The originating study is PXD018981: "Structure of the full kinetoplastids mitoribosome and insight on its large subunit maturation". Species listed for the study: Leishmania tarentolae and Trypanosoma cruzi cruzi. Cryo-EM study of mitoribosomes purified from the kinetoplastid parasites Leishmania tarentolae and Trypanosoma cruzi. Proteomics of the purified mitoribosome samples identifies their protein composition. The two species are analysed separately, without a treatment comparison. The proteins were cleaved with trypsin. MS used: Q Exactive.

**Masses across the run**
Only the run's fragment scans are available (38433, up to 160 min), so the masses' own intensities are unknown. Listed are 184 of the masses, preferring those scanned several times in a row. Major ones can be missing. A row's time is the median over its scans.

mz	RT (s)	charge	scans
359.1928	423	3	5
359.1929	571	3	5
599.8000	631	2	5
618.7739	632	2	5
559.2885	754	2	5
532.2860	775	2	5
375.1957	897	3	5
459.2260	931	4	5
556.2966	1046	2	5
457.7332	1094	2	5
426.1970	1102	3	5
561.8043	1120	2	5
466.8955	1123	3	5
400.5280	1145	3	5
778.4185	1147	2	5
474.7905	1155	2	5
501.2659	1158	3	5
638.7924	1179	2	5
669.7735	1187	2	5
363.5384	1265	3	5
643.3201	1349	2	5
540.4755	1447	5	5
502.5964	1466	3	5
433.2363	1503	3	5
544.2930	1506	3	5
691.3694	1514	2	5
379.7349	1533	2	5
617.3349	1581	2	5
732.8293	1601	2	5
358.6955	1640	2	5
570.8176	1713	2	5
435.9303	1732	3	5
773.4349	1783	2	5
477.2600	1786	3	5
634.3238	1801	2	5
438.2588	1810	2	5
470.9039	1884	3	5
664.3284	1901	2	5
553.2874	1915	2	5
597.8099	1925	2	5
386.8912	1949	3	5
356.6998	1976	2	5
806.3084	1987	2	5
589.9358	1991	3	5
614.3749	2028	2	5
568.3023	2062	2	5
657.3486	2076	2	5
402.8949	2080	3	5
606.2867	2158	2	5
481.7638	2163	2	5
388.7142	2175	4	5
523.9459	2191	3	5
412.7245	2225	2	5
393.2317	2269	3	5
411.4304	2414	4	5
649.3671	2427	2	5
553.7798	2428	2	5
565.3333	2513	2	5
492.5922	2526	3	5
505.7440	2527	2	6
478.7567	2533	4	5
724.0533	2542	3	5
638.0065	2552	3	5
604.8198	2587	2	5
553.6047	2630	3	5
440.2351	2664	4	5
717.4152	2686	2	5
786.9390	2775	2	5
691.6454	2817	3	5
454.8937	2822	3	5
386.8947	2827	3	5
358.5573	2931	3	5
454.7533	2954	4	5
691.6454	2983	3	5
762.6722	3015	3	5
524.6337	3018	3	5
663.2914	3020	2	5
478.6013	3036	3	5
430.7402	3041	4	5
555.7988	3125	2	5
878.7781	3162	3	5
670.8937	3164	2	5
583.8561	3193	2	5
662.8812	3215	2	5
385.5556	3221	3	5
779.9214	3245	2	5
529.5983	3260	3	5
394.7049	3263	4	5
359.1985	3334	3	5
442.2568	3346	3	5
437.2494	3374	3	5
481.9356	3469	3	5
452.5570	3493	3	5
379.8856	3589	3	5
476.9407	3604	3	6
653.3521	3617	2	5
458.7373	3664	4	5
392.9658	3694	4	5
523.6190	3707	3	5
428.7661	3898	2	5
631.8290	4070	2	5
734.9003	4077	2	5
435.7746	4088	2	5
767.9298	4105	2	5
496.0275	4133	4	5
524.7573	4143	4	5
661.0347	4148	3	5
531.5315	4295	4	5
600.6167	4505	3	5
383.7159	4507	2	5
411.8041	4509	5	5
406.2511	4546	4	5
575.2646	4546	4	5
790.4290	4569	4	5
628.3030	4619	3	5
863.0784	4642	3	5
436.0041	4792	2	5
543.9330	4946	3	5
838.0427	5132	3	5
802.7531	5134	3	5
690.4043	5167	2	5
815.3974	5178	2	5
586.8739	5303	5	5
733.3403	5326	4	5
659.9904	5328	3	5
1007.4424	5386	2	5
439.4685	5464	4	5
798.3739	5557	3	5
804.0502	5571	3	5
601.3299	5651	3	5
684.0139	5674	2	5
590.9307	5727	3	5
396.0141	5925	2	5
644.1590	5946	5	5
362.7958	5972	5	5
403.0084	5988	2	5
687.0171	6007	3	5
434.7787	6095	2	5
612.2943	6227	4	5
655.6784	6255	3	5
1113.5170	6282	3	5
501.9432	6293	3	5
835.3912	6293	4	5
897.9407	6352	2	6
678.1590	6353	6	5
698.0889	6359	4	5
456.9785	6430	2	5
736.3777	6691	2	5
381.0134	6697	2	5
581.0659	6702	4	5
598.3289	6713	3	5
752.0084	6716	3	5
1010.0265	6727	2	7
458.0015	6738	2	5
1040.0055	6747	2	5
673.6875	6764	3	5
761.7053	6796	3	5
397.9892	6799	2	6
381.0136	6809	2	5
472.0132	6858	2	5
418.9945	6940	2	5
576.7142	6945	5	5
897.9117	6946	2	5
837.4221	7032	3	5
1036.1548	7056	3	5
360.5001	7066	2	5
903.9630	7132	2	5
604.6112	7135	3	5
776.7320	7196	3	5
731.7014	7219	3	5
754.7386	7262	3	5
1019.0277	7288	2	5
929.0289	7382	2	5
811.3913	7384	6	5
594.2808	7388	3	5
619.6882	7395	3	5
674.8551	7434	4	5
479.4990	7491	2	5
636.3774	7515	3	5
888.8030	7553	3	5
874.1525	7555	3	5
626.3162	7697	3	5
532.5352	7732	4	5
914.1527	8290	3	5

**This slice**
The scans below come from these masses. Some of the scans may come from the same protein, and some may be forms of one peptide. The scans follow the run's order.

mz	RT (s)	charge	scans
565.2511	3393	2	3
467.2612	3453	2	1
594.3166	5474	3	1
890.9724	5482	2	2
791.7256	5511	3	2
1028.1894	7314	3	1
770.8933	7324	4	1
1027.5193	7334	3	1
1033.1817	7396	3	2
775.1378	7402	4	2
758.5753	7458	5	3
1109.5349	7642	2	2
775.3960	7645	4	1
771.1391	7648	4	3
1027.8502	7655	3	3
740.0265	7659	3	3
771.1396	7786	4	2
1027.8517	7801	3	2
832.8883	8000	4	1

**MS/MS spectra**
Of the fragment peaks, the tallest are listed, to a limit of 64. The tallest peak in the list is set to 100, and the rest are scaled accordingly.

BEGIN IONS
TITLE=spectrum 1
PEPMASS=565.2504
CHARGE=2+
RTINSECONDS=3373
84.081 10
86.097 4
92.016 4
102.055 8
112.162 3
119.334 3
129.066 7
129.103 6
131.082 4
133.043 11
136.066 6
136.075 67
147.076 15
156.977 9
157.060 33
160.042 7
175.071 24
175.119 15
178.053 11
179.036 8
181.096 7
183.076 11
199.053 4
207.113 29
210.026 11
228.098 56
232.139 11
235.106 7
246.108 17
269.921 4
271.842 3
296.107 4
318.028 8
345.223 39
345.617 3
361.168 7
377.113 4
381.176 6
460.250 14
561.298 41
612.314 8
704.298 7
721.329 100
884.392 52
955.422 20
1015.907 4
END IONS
First choice: SSAYC(cam)TDLGR
Conf.: secure, 99%
From: oxoglutarate dehydrogenase (succinyl-transferring) (C3747_85g203, A0A2V2WJP5, Trypanosoma cruzi)
Marked peaks: [(721.329, "y6"), (136.075, "immonium Y"), (228.098, "b3-H2O"), (884.392, "y7"), (561.298, "y5"), (345.223, "y3"), (157.060, "b2-H2O"), (207.113, "internal AY-CO"), (175.071, "b2"), (955.422, "y8"), (246.108, "b3"), (147.076, "a2"), (175.119, "y1"), (460.250, "y4"), (133.043, "immonium C(cam)"), (232.139, "y2"), (235.106, "internal AY"), (704.298, "y6-NH3"), (361.168, "y6 2+"), (377.113, "internal C(cam)TD"), (86.097, "immonium L/I")]

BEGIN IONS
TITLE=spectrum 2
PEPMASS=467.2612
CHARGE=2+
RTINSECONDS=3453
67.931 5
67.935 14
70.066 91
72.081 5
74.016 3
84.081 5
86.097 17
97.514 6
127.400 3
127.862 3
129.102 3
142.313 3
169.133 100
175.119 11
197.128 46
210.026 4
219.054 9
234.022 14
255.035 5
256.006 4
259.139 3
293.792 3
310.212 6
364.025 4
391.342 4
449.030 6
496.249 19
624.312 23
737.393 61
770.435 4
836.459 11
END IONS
First choice: PVLQGYTR
Conf.: secure, 99%
From: oxoglutarate dehydrogenase (succinyl-transferring) (C3747_85g203, A0A2V2WJP5, Trypanosoma cruzi)
Marked peaks: [(169.133, "a2"), (70.066, "immonium P"), (737.393, "y6"), (197.128, "b2"), (624.312, "y5"), (496.249, "y4"), (86.097, "immonium L/I"), (175.119, "y1"), (836.459, "y7"), (310.212, "b3"), (72.081, "immonium V"), (259.139, "y2-NH3")]

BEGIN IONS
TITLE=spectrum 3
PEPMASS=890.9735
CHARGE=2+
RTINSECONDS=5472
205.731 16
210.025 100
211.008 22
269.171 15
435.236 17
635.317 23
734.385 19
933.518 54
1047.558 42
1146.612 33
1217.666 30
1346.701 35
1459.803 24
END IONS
First choice: PSHLEAVNPVLQGYTR
Conf.: probable, 90%
From: oxoglutarate dehydrogenase (succinyl-transferring) (C3747_85g203, A0A2V2WJP5, Trypanosoma cruzi)
Marked peaks: [(933.518, "y8"), (1047.558, "y9"), (1346.701, "y12"), (1217.666, "y11"), (1459.803, "y13"), (635.317, "b6"), (734.385, "b7"), (435.236, "b4")]

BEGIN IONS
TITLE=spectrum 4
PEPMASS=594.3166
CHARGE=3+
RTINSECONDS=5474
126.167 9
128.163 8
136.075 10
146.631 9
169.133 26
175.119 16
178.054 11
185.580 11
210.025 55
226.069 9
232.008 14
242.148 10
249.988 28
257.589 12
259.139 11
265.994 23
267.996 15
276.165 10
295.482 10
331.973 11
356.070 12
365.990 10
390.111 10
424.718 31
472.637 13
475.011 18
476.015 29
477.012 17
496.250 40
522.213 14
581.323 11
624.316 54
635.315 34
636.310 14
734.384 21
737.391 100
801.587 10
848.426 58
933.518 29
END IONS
The same neutral mass as scan 3, at another charge and at about the same time. The peaks in common include scan 3's b6, b7 and y8.
First choice: PSHLEAVNPVLQGYTR
Conf.: secure, 99%
From: oxoglutarate dehydrogenase (succinyl-transferring) (C3747_85g203, A0A2V2WJP5, Trypanosoma cruzi)
Marked peaks: [(737.391, "y6"), (848.426, "b8"), (624.316, "y5"), (496.250, "y4"), (635.315, "b6"), (424.718, "b8 2+"), (933.518, "y8"), (734.384, "b7"), (175.119, "y1"), (259.139, "y2-NH3"), (276.165, "y2"), (242.148, "internal LQ"), (136.075, "immonium Y")]

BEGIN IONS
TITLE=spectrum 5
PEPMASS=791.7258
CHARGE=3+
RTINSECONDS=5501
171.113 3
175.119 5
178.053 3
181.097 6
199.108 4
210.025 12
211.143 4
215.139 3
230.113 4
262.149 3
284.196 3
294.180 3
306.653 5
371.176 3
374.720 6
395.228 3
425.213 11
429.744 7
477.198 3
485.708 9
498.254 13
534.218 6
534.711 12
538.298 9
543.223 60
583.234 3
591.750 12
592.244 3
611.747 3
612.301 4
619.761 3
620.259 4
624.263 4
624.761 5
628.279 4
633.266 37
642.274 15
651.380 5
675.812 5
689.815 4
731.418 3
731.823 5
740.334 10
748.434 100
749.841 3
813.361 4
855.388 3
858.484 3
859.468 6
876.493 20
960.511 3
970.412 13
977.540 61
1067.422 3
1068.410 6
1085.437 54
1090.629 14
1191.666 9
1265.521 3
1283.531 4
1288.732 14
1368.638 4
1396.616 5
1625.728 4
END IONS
First choice: RFGHNENDDPTITQPLIYSR
Conf.: secure, 99%
From: oxoglutarate dehydrogenase (succinyl-transferring) (C3747_85g203, A0A2V2WJP5, Trypanosoma cruzi)
Marked peaks: [(748.434, "y6"), (977.540, "y8"), (543.223, "b9 2+"), (1085.437, "b9"), (633.266, "b11-H2O 2+"), (876.493, "y7"), (642.274, "b11 2+"), (1090.629, "y9"), (1288.732, "y11"), (498.254, "b4"), (970.412, "b8"), (591.750, "b10 2+"), (534.711, "b9-NH3 2+"), (425.213, "y3"), (740.334, "b13-H2O 2+"), (485.708, "b8 2+"), (1191.666, "y10"), (538.298, "y4"), (429.744, "y7-H2O 2+"), (181.097, "internal PT-H2O"), (374.720, "y6 2+"), (1068.410, "b9-NH3"), (859.468, "y7-NH3"), (534.218, "b9-H2O 2+"), (175.119, "y1"), (651.380, "y5"), (1396.616, "b12"), (306.653, "b5 2+"), (211.143, "internal PL"), (199.108, "internal PT"), (689.815, "b12-H2O 2+"), (813.361, "b14 2+"), (230.113, "internal TQ"), (612.301, "b5"), (1283.531, "b11"), (1625.728, "b14"), (960.511, "y8-NH3"), (855.388, "b7"), (371.176, "b6 2+"), (583.234, "b10-NH3 2+"), (215.139, "internal TI"), (1067.422, "b9-H2O"), (477.198, "b8-NH3 2+"), (731.418, "y6-NH3"), (171.113, "internal PT-CO"), (1265.521, "b11-H2O"), (262.149, "y2"), (858.484, "y7-H2O")]

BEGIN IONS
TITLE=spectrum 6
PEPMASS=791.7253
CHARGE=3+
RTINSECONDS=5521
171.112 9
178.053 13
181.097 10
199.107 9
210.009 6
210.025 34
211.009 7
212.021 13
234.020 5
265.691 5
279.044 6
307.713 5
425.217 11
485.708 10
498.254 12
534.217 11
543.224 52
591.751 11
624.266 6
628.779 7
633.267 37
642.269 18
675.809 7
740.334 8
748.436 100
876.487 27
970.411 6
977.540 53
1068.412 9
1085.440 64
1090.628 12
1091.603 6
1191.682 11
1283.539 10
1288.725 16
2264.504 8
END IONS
The same precursor as scan 5 and at about the same time. Recurring here: that scan's b11 2+, y3, y6, y7, y8, y9, y10 and y11.
First choice: RFGHNENDDPTITQPLIYSR
Conf.: probable, 90%
From: oxoglutarate dehydrogenase (succinyl-transferring) (C3747_85g203, A0A2V2WJP5, Trypanosoma cruzi)
Marked peaks: [(748.436, "y6"), (1085.440, "b9"), (977.540, "y8"), (543.224, "b9 2+"), (633.267, "b11-H2O 2+"), (876.487, "y7"), (642.269, "b11 2+"), (1288.725, "y11"), (498.254, "b4"), (1090.628, "y9"), (1191.682, "y10"), (534.217, "b9-H2O 2+"), (591.751, "b10 2+"), (425.217, "y3"), (485.708, "b8 2+"), (181.097, "internal PT-H2O"), (1283.539, "b11"), (171.112, "internal PT-CO"), (1068.412, "b9-NH3"), (199.107, "internal PT"), (740.334, "b13-H2O 2+"), (970.411, "b8")]

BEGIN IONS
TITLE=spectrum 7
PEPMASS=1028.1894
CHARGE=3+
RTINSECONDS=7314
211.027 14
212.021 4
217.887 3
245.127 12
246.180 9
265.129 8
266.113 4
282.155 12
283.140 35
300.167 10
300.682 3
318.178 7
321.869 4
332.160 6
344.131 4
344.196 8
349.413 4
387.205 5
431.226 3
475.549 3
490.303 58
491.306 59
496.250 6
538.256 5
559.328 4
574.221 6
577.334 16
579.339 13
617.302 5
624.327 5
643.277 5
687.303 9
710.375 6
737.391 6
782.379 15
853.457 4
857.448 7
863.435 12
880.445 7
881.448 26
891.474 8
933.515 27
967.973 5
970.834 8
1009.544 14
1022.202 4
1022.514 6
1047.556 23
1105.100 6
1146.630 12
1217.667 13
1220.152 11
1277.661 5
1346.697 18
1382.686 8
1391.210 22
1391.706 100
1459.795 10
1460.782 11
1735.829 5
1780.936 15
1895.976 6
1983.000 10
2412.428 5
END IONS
First choice: NGKPMDTELLSN(deam)PSHLEAVNPVLQGYTR at M+1
Conf.: uncertain, 55%
Could also be: NGKPMDTELLSNPSHLEAVNPVLQGYTR at M+2, outside chance, 35%
From: oxoglutarate dehydrogenase (succinyl-transferring) (C3747_85g203, A0A2V2WJP5, Trypanosoma cruzi)
Marked peaks, assuming the first: [(1391.706, "y25 2+"), (283.140, "b3-NH3"), (933.515, "y8"), (1047.556, "y9"), (1346.697, "y12"), (1780.936, "y16"), (1217.667, "y11"), (282.155, "b3-H2O"), (1146.630, "y10"), (1220.152, "y22 2+"), (1459.795, "y13"), (300.167, "b3"), (1983.000, "y18"), (687.303, "internal PMDTEL"), (1382.686, "y25-H2O 2+"), (970.834, "y26 3+"), (496.250, "y4"), (574.221, "internal PMDTE"), (1105.100, "y20 2+"), (1895.976, "y17"), (737.391, "y6"), (1735.829, "b16"), (643.277, "b6"), (1277.661, "y23 2+"), (344.131, "internal PMD")]

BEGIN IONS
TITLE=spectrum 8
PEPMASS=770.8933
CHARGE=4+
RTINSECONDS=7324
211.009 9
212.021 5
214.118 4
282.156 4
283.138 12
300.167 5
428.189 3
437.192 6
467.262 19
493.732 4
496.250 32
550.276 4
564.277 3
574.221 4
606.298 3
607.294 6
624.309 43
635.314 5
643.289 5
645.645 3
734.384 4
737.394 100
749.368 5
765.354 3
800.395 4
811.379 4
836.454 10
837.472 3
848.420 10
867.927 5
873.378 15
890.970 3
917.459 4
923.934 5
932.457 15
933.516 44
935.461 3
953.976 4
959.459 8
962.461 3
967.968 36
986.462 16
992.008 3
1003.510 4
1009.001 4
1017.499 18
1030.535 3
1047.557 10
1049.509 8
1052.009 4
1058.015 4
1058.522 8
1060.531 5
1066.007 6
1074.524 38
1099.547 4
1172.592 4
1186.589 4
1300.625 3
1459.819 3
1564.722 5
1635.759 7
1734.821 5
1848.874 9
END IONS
Relative to scan 4, this peptide measures about 1299.62 Da heavier. The peaks in common include scan 4's y4, y5, y6 and y8. Shifted by that mass, divided by the ion's charge: scan 4's b8 2+ to 1074.524 (b20 2+ here).
First choice: NGKPMDTELLSNPSHLEAVNPVLQGYTR
Conf.: secure, 99%
From: oxoglutarate dehydrogenase (succinyl-transferring) (C3747_85g203, A0A2V2WJP5, Trypanosoma cruzi)
Marked peaks: [(737.394, "y6"), (933.516, "y8"), (624.309, "y5"), (1074.524, "b20 2+"), (967.968, "b18 2+"), (496.250, "y4"), (467.262, "y8 2+"), (1017.499, "b19 2+"), (986.462, "b9"), (932.457, "b17 2+"), (873.378, "b8"), (283.138, "b3-NH3"), (1047.557, "y9"), (836.454, "y7"), (959.459, "b18-NH3 2+"), (437.192, "b8 2+"), (1066.007, "b20-NH3 2+"), (635.314, "internal PSHLEA"), (867.927, "b16 2+"), (923.934, "b17-NH3 2+"), (643.289, "b6"), (300.167, "b3"), (282.156, "b3-H2O"), (574.221, "internal PMDTE"), (493.732, "b9 2+"), (811.379, "b15 2+"), (214.118, "internal VN"), (1099.547, "b10"), (1172.592, "b22 2+"), (550.276, "b10 2+"), (1186.589, "b11"), (606.298, "y5-H2O"), (1300.625, "b12"), (428.189, "b8-H2O 2+"), (645.645, "b18 3+"), (564.277, "internal PSHLE"), (890.970, "y16 2+"), (1030.535, "y9-NH3")]

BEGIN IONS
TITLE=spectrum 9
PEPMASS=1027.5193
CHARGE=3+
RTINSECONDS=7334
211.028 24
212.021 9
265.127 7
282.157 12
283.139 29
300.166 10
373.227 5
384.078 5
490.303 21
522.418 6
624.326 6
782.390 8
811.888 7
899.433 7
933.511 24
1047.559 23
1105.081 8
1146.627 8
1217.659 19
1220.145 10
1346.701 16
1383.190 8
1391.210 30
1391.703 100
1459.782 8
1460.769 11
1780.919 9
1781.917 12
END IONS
The same neutral mass as scan 8, at another charge and at about the same time. Recurring here: that scan's b3, y8 and y9.
First choice: NGKPMDTELLSNPSHLEAVNPVLQGYTR
Conf.: probable, 90%
From: oxoglutarate dehydrogenase (succinyl-transferring) (C3747_85g203, A0A2V2WJP5, Trypanosoma cruzi)
Marked peaks: [(283.139, "b3-NH3"), (933.511, "y8"), (1047.559, "y9"), (1217.659, "y11"), (1346.701, "y12"), (282.157, "b3-H2O"), (1781.917, "y16 M+1"), (300.166, "b3"), (1780.919, "y16"), (1459.782, "y13"), (1146.627, "y10")]

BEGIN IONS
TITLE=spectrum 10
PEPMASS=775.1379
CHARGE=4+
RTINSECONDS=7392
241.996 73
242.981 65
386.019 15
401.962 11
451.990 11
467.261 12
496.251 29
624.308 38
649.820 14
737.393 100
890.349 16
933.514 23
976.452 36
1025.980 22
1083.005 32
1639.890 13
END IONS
Relative to scan 8, the neutral mass is about 16.98 Da heavier. The peaks in common include scan 8's y4, y5, y6, y8 and y8 2+. Moved by the same mass, divided by the ion's charge: scan 8's b8 to 890.349, b18 2+ to 976.452, b19 2+ to 1025.980, b20 2+ to 1083.005.
First choice: N(deam)GKPM(ox)DTELLSNPSHLEAVNPVLQGYTR
Conf.: favoured, 80%
Could also be: something unlisted, outside chance, 20%
From: oxoglutarate dehydrogenase (succinyl-transferring) (C3747_85g203, A0A2V2WJP5, Trypanosoma cruzi), if the peptide is right
Marked peaks: [(737.393, "y6"), (624.308, "y5"), (976.452, "b18 2+"), (1083.005, "b20 2+"), (496.251, "y4"), (933.514, "y8"), (1025.980, "b19 2+"), (890.349, "b8"), (467.261, "y8 2+")]

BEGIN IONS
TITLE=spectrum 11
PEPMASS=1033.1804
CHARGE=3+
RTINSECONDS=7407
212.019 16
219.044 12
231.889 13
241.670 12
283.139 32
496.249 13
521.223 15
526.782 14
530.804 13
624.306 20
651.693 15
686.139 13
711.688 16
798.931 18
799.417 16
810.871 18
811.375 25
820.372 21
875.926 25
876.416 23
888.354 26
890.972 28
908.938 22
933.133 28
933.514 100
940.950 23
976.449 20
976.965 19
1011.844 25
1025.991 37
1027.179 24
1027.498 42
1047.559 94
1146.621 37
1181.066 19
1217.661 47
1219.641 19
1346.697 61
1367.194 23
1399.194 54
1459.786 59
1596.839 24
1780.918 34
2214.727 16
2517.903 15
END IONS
Relative to scan 8, the neutral mass is about 16.98 Da heavier. Recurring here: scan 8's y4, y5, y8, y9 and y16 2+. Shifted by that mass, divided by the ion's charge: scan 8's b16 2+ to 876.416, b17 2+ to 940.950, b18 2+ to 976.449, b19 2+ to 1025.991, b22 2+ to 1181.066.
First choice: N(deam)GKPM(ox)DTELLSNPSHLEAVNPVLQGYTR
Conf.: probable, 85%
Could also be: something unlisted, outside chance, 15%
From: oxoglutarate dehydrogenase (succinyl-transferring) (C3747_85g203, A0A2V2WJP5, Trypanosoma cruzi)
Marked peaks: [(933.514, "y8"), (1047.559, "y9"), (1346.697, "y12"), (1459.786, "y13"), (1399.194, "y25 2+"), (1217.661, "y11"), (1027.498, "parent-NH3 3+"), (1025.991, "b19 2+"), (1146.621, "y10"), (1780.918, "y16"), (283.139, "b3-H2O"), (890.972, "y16 2+"), (933.133, "y25 3+"), (1011.844, "parent-CH4SO 3+"), (811.375, "b15-NH3 2+"), (1027.179, "parent-H2O 3+"), (1596.839, "y14"), (1367.194, "y25-CH4SO 2+"), (876.416, "b16 2+"), (940.950, "b17 2+"), (976.449, "b18 2+"), (624.306, "y5"), (1181.066, "b22 2+"), (1219.641, "y22 2+"), (798.931, "y14 2+"), (810.871, "b15-H2O 2+"), (496.249, "y4")]

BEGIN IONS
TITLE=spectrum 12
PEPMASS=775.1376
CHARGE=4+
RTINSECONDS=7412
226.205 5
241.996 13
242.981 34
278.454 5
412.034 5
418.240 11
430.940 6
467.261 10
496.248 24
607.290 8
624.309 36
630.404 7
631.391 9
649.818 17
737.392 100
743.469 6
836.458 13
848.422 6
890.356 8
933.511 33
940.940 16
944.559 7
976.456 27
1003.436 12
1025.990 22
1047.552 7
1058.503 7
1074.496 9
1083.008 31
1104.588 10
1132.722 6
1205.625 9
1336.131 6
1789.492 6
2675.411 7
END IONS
Same neutral mass as scan 11, at another charge and at about the same time. Recurring here: scan 11's b17 2+, b18 2+, b19 2+, y4, y5, y8 and y9.
First choice: N(deam)GKPM(ox)DTELLSNPSHLEAVNPVLQGYTR
Conf.: probable, 85%
Could also be: something unlisted, outside chance, 15%
From: oxoglutarate dehydrogenase (succinyl-transferring) (C3747_85g203, A0A2V2WJP5, Trypanosoma cruzi)
Marked peaks: [(737.392, "y6"), (624.309, "y5"), (933.511, "y8"), (1083.008, "b20 2+"), (976.456, "b18 2+"), (496.248, "y4"), (1025.990, "b19 2+"), (940.940, "b17 2+"), (836.458, "y7"), (1003.436, "b9"), (467.261, "y8 2+"), (1104.588, "y20 2+"), (1074.496, "b20-NH3 2+"), (607.290, "y5-NH3"), (890.356, "b8"), (1047.552, "y9")]

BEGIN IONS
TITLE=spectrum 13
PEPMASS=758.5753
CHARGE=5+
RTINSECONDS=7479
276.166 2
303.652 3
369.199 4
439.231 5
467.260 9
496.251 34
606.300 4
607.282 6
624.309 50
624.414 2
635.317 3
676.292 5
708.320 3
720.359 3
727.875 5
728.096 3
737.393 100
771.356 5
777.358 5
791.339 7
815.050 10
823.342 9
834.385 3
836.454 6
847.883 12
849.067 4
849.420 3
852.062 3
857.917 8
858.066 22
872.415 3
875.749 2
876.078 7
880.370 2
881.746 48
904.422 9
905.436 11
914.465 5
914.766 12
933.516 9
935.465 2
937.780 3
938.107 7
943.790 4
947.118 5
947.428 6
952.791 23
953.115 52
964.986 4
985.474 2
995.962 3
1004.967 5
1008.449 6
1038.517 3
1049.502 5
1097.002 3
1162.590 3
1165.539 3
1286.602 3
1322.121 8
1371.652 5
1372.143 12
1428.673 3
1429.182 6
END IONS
Compared with scan 12, this peptide measures about 691.32 Da heavier. Shared peaks include scan 12's y4, y5, y6, y7, y8 and y8 2+. Shifted by that mass, divided by the ion's charge: scan 12's b17 2+ to 1286.602 (b23 2+ here), b18 2+ to 1322.121 (b24 2+ here), b19 2+ to 1371.652 (b25 2+ here), b20 2+ to 1428.673 (b26 2+ here).
First choice: STMTMRN(deam)GKPMDTELLSNPSHLEAVNPVLQGYTR
Conf.: probable, 95%
From: oxoglutarate dehydrogenase (succinyl-transferring) (C3747_85g203, A0A2V2WJP5, Trypanosoma cruzi)
Marked peaks: [(737.393, "y6"), (624.309, "y5"), (881.746, "b24 3+"), (496.251, "y4"), (952.791, "b26 3+"), (858.066, "b23 3+"), (914.766, "b25 3+"), (1372.143, "b25 2+ M+1"), (847.883, "b15 2+"), (815.050, "b22 3+"), (904.422, "b16 2+"), (823.342, "b7"), (467.260, "y8 2+"), (933.516, "y8"), (1322.121, "b24 2+"), (791.339, "b14 2+"), (607.282, "y5-NH3"), (1429.182, "b26 2+ M+1"), (1008.449, "b9"), (836.454, "y7"), (676.292, "b12 2+"), (777.358, "b21 3+"), (1371.652, "b25 2+"), (1004.967, "b18 2+"), (439.231, "y3"), (606.300, "y5-H2O"), (369.199, "y6 2+"), (708.320, "b6"), (635.317, "internal PSHLEA"), (995.962, "b18-H2O 2+"), (303.652, "y5-H2O 2+"), (1097.002, "b20 2+"), (1286.602, "b23 2+"), (1428.673, "b26 2+"), (1165.539, "b21 2+"), (720.359, "y6-NH3"), (880.370, "b8"), (276.166, "y2")]

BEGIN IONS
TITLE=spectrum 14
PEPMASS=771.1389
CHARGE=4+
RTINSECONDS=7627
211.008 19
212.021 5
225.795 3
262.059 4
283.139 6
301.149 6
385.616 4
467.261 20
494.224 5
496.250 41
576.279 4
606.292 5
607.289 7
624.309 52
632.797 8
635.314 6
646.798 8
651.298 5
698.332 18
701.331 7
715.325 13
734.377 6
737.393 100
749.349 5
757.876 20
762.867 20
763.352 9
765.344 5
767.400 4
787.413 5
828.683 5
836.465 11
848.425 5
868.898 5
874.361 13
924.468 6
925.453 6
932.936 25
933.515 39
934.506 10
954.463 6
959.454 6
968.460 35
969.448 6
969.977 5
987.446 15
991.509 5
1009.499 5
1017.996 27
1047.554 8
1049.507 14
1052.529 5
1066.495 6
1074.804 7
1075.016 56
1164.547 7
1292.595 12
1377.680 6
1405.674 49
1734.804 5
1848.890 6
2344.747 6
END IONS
Relative to scan 8, this peptide measures about 0.98 Da heavier. Shared peaks include that scan's y4, y5, y6, y7, y8, y8 2+ and y9. Shifted by that mass, divided by the ion's charge: scan 8's b3 to 301.149, b8 to 874.361, b9 to 987.446, b9 2+ to 494.224, b17 2+ to 932.936.
First choice: N(deam)GKPMDTELLSNPSHLEAVNPVLQGYTR
Conf.: probable, 90%
From: oxoglutarate dehydrogenase (succinyl-transferring) (C3747_85g203, A0A2V2WJP5, Trypanosoma cruzi)
Marked peaks: [(737.393, "y6"), (1075.016, "b20 2+"), (624.309, "y5"), (496.250, "y4"), (933.515, "y8"), (968.460, "b18 2+"), (1017.996, "b19 2+"), (932.936, "b17 2+"), (467.261, "y8 2+"), (987.446, "b9"), (874.361, "b8"), (836.465, "y7"), (1047.554, "y9"), (607.289, "y5-NH3"), (1164.547, "b22-NH3 2+"), (283.139, "b3-H2O"), (635.314, "internal PSHLEA"), (969.448, "b9-H2O"), (1066.495, "b20-NH3 2+"), (301.149, "b3"), (959.454, "b18-H2O 2+"), (651.298, "b12 2+"), (494.224, "b9 2+"), (606.292, "y5-H2O"), (991.509, "y18 2+")]

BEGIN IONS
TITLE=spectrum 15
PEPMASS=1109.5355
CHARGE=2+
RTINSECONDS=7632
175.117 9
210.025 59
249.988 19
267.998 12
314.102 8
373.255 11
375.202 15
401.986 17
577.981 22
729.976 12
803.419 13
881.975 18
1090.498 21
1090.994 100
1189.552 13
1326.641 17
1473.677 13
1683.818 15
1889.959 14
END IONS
First choice: VFQC(cam)PIFHVN(deam)GDSVEDVVR
Conf.: probable, 90%
From: oxoglutarate dehydrogenase (succinyl-transferring) (C3747_85g203, A0A2V2WJP5, Trypanosoma cruzi)
Marked peaks: [(1090.498, "y10"), (1326.641, "y12"), (375.202, "b3"), (1683.818, "y15"), (1189.552, "y11"), (803.419, "y7"), (1473.677, "y13"), (373.255, "y3"), (175.117, "y1")]

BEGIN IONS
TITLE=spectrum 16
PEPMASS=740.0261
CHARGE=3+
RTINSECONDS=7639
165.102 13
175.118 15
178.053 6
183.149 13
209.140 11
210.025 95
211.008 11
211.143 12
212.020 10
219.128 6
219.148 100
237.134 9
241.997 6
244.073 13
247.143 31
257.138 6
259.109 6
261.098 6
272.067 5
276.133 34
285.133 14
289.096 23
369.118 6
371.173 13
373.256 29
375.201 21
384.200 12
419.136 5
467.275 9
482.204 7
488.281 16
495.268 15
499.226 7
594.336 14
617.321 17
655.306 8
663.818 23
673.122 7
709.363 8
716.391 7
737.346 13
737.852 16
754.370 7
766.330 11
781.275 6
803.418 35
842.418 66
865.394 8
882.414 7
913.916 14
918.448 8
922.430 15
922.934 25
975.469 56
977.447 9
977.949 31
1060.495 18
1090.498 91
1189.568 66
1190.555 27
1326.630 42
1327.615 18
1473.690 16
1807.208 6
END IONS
The same neutral mass as scan 15, at another charge and at about the same time. Recurring here: that scan's b3, y1, y3, y7, y10, y11, y12 and y13.
First choice: VFQC(cam)PIFHVN(deam)GDSVEDVVR
Conf.: secure, 99%
From: oxoglutarate dehydrogenase (succinyl-transferring) (C3747_85g203, A0A2V2WJP5, Trypanosoma cruzi)
Marked peaks: [(219.148, "a2"), (1090.498, "y10"), (1189.568, "y11"), (842.418, "y15 2+"), (975.469, "y9"), (1326.630, "y12"), (803.418, "y7"), (276.133, "internal FQ"), (247.143, "b2"), (977.949, "y17-NH3 2+"), (373.256, "y3"), (922.934, "y16 2+ M+1"), (663.818, "y12 2+"), (289.096, "internal QC(cam)"), (375.201, "b3"), (617.321, "y5"), (488.281, "y4"), (737.852, "y13 2+ M+1"), (1473.690, "y13"), (175.118, "y1"), (922.430, "y16 2+"), (495.268, "internal PIFH"), (285.133, "internal FH"), (913.916, "y16-NH3 2+"), (594.336, "internal PIFHV"), (183.149, "internal PI-CO"), (737.346, "y13 2+"), (371.173, "internal C(cam)PI"), (384.200, "internal FHV"), (211.143, "internal PI"), (209.140, "internal HV-CO"), (977.447, "y17-H2O 2+"), (237.134, "internal HV"), (655.306, "y12-NH3 2+"), (918.448, "y8"), (709.363, "internal PIFHVN(deam)"), (716.391, "y6"), (499.226, "internal FHVN(deam)"), (261.098, "internal QC(cam)-CO"), (257.138, "internal FH-CO")]

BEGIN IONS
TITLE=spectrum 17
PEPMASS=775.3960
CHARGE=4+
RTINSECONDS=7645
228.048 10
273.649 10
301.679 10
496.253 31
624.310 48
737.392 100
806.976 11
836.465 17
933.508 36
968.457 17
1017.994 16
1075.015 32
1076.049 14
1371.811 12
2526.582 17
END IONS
First choice: NGKPM(ox)DTELLSNPSHLEAVNPVLQGYTR at M+2
Conf.: uncertain, 50%
Could also be: N(deam)GKPM(ox)DTELLSNPSHLEAVNPVLQGYTR at M+1, outside chance, 5%; something unlisted, uncertain, 45%
From: oxoglutarate dehydrogenase (succinyl-transferring) (C3747_85g203, A0A2V2WJP5, Trypanosoma cruzi), if the peptide is right
Marked peaks, assuming the first: [(737.392, "y6"), (624.310, "y5"), (933.508, "y8"), (496.253, "y4"), (836.465, "y7")]

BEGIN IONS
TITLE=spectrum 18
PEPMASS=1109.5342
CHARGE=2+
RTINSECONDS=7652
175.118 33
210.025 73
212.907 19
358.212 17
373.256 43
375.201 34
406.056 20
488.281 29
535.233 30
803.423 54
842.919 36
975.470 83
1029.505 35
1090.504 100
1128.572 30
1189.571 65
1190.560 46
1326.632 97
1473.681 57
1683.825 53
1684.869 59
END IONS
The same precursor as scan 15 and at about the same time. Recurring here: that scan's y1, y3, y7, y10, y11, y12, y13 and y15.
First choice: VFQC(cam)PIFHVN(deam)GDSVEDVVR
Conf.: secure, 99%
From: oxoglutarate dehydrogenase (succinyl-transferring) (C3747_85g203, A0A2V2WJP5, Trypanosoma cruzi)
Marked peaks: [(1090.504, "y10"), (1326.632, "y12"), (975.470, "y9"), (1189.571, "y11"), (1473.681, "y13"), (803.423, "y7"), (1683.825, "y15"), (373.256, "y3"), (1029.505, "b8"), (375.201, "b3"), (175.118, "y1"), (535.233, "b4"), (1128.572, "b9"), (488.281, "y4"), (358.212, "internal PIF")]

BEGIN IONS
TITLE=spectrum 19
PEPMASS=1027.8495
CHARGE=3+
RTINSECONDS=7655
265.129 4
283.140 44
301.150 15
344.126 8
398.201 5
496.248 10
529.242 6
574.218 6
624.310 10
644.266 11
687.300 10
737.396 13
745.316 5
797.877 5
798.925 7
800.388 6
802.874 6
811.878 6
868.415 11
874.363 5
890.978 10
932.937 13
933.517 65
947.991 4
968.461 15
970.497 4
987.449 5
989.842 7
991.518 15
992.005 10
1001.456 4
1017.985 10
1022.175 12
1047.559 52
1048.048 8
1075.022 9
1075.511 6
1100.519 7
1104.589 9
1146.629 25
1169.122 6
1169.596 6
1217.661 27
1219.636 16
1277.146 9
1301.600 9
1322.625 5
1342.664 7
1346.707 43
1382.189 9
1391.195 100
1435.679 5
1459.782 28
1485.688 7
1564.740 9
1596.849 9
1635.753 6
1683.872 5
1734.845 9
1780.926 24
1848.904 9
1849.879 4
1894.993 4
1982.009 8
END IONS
Same neutral mass as scan 14, at another charge and at about the same time. The peaks in common include scan 14's b19 2+, b20 2+, y4, y5, y6, y8, y9 and y18 2+.
First choice: N(deam)GKPMDTELLSNPSHLEAVNPVLQGYTR
Conf.: secure, 98%
From: oxoglutarate dehydrogenase (succinyl-transferring) (C3747_85g203, A0A2V2WJP5, Trypanosoma cruzi)
Marked peaks: [(1391.195, "y25 2+"), (933.517, "y8"), (1047.559, "y9"), (283.140, "b3-H2O"), (1346.707, "y12"), (1459.782, "y13"), (1217.661, "y11"), (1146.629, "y10"), (1780.926, "y16"), (1219.636, "y22 2+"), (301.150, "b3"), (968.461, "b18 2+"), (991.518, "y18 2+"), (737.396, "y6"), (932.937, "b17 2+"), (1022.175, "parent-NH3 3+"), (868.415, "b16 2+"), (644.266, "b6"), (624.310, "y5"), (890.978, "y16 2+"), (1017.985, "b19 2+"), (496.248, "y4"), (687.300, "internal PMDTEL"), (1075.022, "b20 2+"), (1277.146, "y23 2+"), (1382.189, "y25-H2O 2+"), (1596.849, "y14"), (1301.600, "b12"), (1104.589, "y20 2+"), (344.126, "internal PMD"), (1048.048, "y19 2+"), (1982.009, "y18"), (798.925, "y14 2+"), (1100.519, "b10"), (1342.664, "y24 2+"), (1485.688, "b14"), (574.218, "internal PMDTE"), (529.242, "b5"), (1169.122, "y21 2+"), (811.878, "b15 2+"), (802.874, "b15-H2O 2+"), (874.363, "b8"), (987.449, "b9"), (745.316, "b7"), (398.201, "b4"), (1683.872, "y15"), (265.129, "b5 2+"), (970.497, "y26 3+"), (947.991, "y17 2+"), (1894.993, "y17")]

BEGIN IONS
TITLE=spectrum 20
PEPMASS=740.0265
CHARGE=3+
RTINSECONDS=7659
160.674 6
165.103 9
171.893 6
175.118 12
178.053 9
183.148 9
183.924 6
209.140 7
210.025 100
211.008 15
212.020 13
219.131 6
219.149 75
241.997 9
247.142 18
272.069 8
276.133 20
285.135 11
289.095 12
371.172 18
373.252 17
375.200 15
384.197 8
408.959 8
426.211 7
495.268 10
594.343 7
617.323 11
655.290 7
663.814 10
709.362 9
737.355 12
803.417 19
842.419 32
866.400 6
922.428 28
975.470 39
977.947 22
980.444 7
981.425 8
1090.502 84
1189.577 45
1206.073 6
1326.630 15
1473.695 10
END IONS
The same precursor as scan 16 and at about the same time. Shared peaks include that scan's y10, y11, y12, y12 2+, y13, y13 2+, y15 2+ and y16 2+.
First choice: VFQC(cam)PIFHVN(deam)GDSVEDVVR
Conf.: secure, 99%
From: oxoglutarate dehydrogenase (succinyl-transferring) (C3747_85g203, A0A2V2WJP5, Trypanosoma cruzi)
Marked peaks: [(1090.502, "y10"), (219.149, "a2"), (1189.577, "y11"), (975.470, "y9"), (842.419, "y15 2+"), (922.428, "y16 2+"), (977.947, "y17-NH3 2+"), (276.133, "internal FQ"), (803.417, "y7"), (247.142, "b2"), (371.172, "internal C(cam)PI"), (373.252, "y3"), (375.200, "b3"), (1326.630, "y12"), (737.355, "y13 2+"), (289.095, "internal QC(cam)"), (175.118, "y1"), (617.323, "y5"), (285.135, "internal FH"), (495.268, "internal PIFH"), (1473.695, "y13"), (663.814, "y12 2+"), (709.362, "internal PIFHVN(deam)")]

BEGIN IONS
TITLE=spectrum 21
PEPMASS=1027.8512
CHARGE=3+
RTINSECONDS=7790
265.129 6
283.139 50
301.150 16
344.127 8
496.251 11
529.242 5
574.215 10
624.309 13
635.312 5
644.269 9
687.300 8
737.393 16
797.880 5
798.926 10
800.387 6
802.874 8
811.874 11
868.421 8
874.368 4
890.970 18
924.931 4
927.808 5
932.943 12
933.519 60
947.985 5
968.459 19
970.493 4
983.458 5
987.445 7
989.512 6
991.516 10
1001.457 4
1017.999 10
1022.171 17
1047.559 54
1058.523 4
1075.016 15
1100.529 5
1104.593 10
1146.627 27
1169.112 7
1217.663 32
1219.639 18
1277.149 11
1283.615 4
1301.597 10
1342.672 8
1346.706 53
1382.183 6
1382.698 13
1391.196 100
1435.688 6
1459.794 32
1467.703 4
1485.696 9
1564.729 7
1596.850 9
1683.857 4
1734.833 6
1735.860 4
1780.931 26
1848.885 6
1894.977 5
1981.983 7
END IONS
The same precursor as scan 19, but 2 min later. The peaks in common include scan 19's y18 2+, y20 2+, y21 2+, y22 2+, y23 2+, y24 2+, y25 2+ and y26 3+.
First choice: N(deam)GKPMDTELLSNPSHLEAVNPVLQGYTR
Conf.: secure, 98%
From: oxoglutarate dehydrogenase (succinyl-transferring) (C3747_85g203, A0A2V2WJP5, Trypanosoma cruzi)
Marked peaks: [(1391.196, "y25 2+"), (933.519, "y8"), (1047.559, "y9"), (1346.706, "y12"), (283.139, "b3-H2O"), (1459.794, "y13"), (1217.663, "y11"), (1146.627, "y10"), (1780.931, "y16"), (968.459, "b18 2+"), (1219.639, "y22 2+"), (890.970, "y16 2+"), (1022.171, "parent-NH3 3+"), (301.150, "b3"), (737.393, "y6"), (1075.016, "b20 2+"), (624.309, "y5"), (932.943, "b17 2+"), (811.874, "b15 2+"), (1277.149, "y23 2+"), (496.251, "y4"), (798.926, "y14 2+"), (1301.597, "b12"), (991.516, "y18 2+"), (1104.593, "y20 2+"), (1017.999, "b19 2+"), (574.215, "internal PMDTE"), (644.269, "b6"), (1485.696, "b14"), (1596.850, "y14"), (802.874, "b15-H2O 2+"), (687.300, "internal PMDTEL"), (868.421, "b16 2+"), (1342.672, "y24 2+"), (344.127, "internal PMD"), (987.445, "b9"), (1169.112, "y21 2+"), (989.512, "y27 3+"), (1382.183, "y25-H2O 2+"), (265.129, "b5 2+"), (1100.529, "b10"), (947.985, "y17 2+"), (635.312, "internal PSHLEA"), (529.242, "b5"), (1894.977, "y17"), (970.493, "y26 3+"), (874.368, "b8")]

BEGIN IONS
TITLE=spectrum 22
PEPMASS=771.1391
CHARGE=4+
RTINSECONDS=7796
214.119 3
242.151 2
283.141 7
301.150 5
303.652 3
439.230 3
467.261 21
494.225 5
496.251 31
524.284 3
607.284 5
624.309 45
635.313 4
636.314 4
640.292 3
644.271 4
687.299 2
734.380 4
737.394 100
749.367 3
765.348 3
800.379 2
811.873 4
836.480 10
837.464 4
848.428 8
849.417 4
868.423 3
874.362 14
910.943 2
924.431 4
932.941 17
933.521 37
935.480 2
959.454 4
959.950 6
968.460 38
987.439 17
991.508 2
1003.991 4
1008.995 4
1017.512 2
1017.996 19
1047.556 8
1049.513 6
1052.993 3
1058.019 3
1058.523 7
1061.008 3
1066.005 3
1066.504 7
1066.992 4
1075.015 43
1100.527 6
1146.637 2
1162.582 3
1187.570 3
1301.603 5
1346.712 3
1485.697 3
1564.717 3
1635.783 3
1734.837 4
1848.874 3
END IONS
The same neutral mass as scan 19, at another charge, but 2 min later. Recurring here: scan 19's y4, y5, y6, y8, y9, y10, y12 and y18 2+.
First choice: N(deam)GKPMDTELLSNPSHLEAVNPVLQGYTR
Conf.: secure, 98%
From: oxoglutarate dehydrogenase (succinyl-transferring) (C3747_85g203, A0A2V2WJP5, Trypanosoma cruzi)
Marked peaks: [(737.394, "y6"), (624.309, "y5"), (1075.015, "b20 2+"), (968.460, "b18 2+"), (933.521, "y8"), (496.251, "y4"), (467.261, "y8 2+"), (1017.996, "b19 2+"), (987.439, "b9"), (932.941, "b17 2+"), (874.362, "b8"), (1047.556, "y9"), (283.141, "b3-H2O"), (1066.504, "b20-NH3 2+"), (1100.527, "b10"), (959.950, "b18-NH3 2+"), (494.225, "b9 2+"), (1301.603, "b12"), (301.150, "b3"), (607.284, "y5-NH3"), (811.873, "b15 2+"), (959.454, "b18-H2O 2+"), (1008.995, "b19-H2O 2+"), (924.431, "b17-NH3 2+"), (644.271, "b6"), (635.313, "internal PSHLEA"), (524.284, "y9 2+"), (749.367, "b21 3+"), (868.423, "b16 2+"), (1066.005, "b20-H2O 2+"), (1187.570, "b11"), (1346.712, "y12"), (439.230, "y3"), (214.119, "internal VN"), (303.652, "y5-H2O 2+"), (1485.697, "b14"), (991.508, "y18 2+"), (1146.637, "y10"), (687.299, "internal PMDTEL"), (242.151, "internal LQ")]

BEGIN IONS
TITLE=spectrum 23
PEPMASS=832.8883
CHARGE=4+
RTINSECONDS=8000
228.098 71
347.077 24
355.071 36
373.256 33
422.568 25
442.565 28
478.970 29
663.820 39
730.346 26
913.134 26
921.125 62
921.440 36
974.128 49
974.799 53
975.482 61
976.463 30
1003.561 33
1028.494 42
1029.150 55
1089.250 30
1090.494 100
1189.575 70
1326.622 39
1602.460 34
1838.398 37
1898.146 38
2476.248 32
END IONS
Relative to scan 20, this peptide measures about 1110.47 Da heavier. Recurring here: that scan's y3, y9, y10, y11, y12 and y12 2+.
First choice: SSAYC(cam)TDLGRVFQC(cam)PIFHVN(deam)GDSVEDVVR
Conf.: probable, 85%
Could also be: something unlisted, outside chance, 15%
From: oxoglutarate dehydrogenase (succinyl-transferring) (C3747_85g203, A0A2V2WJP5, Trypanosoma cruzi)
Marked peaks: [(1090.494, "y10"), (228.098, "b3-H2O"), (1189.575, "y11"), (975.482, "y9"), (974.128, "y25 3+"), (1028.494, "y26 3+"), (1326.622, "y12"), (663.820, "y12 2+"), (373.256, "y3")]

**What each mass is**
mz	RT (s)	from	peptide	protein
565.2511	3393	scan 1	SSAYC(cam)TDLGR	oxoglutarate dehydrogenase (succinyl-transferring) (A0A2V2WJP5)
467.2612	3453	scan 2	PVLQGYTR	oxoglutarate dehydrogenase (succinyl-transferring) (A0A2V2WJP5)
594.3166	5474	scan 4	PSHLEAVNPVLQGYTR	oxoglutarate dehydrogenase (succinyl-transferring) (A0A2V2WJP5)
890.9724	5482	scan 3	PSHLEAVNPVLQGYTR	oxoglutarate dehydrogenase (succinyl-transferring) (A0A2V2WJP5)
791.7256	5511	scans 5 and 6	RFGHNENDDPTITQPLIYSR	oxoglutarate dehydrogenase (succinyl-transferring) (A0A2V2WJP5)
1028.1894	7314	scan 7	NGKPMDTELLSN(deam)PSHLEAVNPVLQGYTR at M+1 (uncertain)	oxoglutarate dehydrogenase (succinyl-transferring) (A0A2V2WJP5)
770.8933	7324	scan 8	NGKPMDTELLSNPSHLEAVNPVLQGYTR	oxoglutarate dehydrogenase (succinyl-transferring) (A0A2V2WJP5)
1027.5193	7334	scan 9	NGKPMDTELLSNPSHLEAVNPVLQGYTR	oxoglutarate dehydrogenase (succinyl-transferring) (A0A2V2WJP5)
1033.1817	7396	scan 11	N(deam)GKPM(ox)DTELLSNPSHLEAVNPVLQGYTR	oxoglutarate dehydrogenase (succinyl-transferring) (A0A2V2WJP5)
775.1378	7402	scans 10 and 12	N(deam)GKPM(ox)DTELLSNPSHLEAVNPVLQGYTR	oxoglutarate dehydrogenase (succinyl-transferring) (A0A2V2WJP5)
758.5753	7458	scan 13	STMTMRN(deam)GKPMDTELLSNPSHLEAVNPVLQGYTR	oxoglutarate dehydrogenase (succinyl-transferring) (A0A2V2WJP5)
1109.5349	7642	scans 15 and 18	VFQC(cam)PIFHVN(deam)GDSVEDVVR	oxoglutarate dehydrogenase (succinyl-transferring) (A0A2V2WJP5)
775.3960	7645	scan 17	NGKPM(ox)DTELLSNPSHLEAVNPVLQGYTR at M+2 (uncertain)	oxoglutarate dehydrogenase (succinyl-transferring) (A0A2V2WJP5), if the peptide is right
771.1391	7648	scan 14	N(deam)GKPMDTELLSNPSHLEAVNPVLQGYTR	oxoglutarate dehydrogenase (succinyl-transferring) (A0A2V2WJP5)
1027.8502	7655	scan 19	N(deam)GKPMDTELLSNPSHLEAVNPVLQGYTR	oxoglutarate dehydrogenase (succinyl-transferring) (A0A2V2WJP5)
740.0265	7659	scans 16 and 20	VFQC(cam)PIFHVN(deam)GDSVEDVVR	oxoglutarate dehydrogenase (succinyl-transferring) (A0A2V2WJP5)
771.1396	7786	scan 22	N(deam)GKPMDTELLSNPSHLEAVNPVLQGYTR	oxoglutarate dehydrogenase (succinyl-transferring) (A0A2V2WJP5)
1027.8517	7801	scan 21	N(deam)GKPMDTELLSNPSHLEAVNPVLQGYTR	oxoglutarate dehydrogenase (succinyl-transferring) (A0A2V2WJP5)
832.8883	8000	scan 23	SSAYC(cam)TDLGRVFQC(cam)PIFHVN(deam)GDSVEDVVR	oxoglutarate dehydrogenase (succinyl-transferring) (A0A2V2WJP5)

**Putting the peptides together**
- Scans 1, 2, 3, 4, 5, 6, 7, 8, 9, 11, 12, 13, 14, 15, 16, 18, 19, 20, 21, 22 and 23: 8 peptides of oxoglutarate dehydrogenase (succinyl-transferring) (C3747_85g203, A0A2V2WJP5, Trypanosoma cruzi). These scans cover residues 359-392, 460-488 and 513-532 of its 1006 residues. Scans 10 and 17 may belong here too.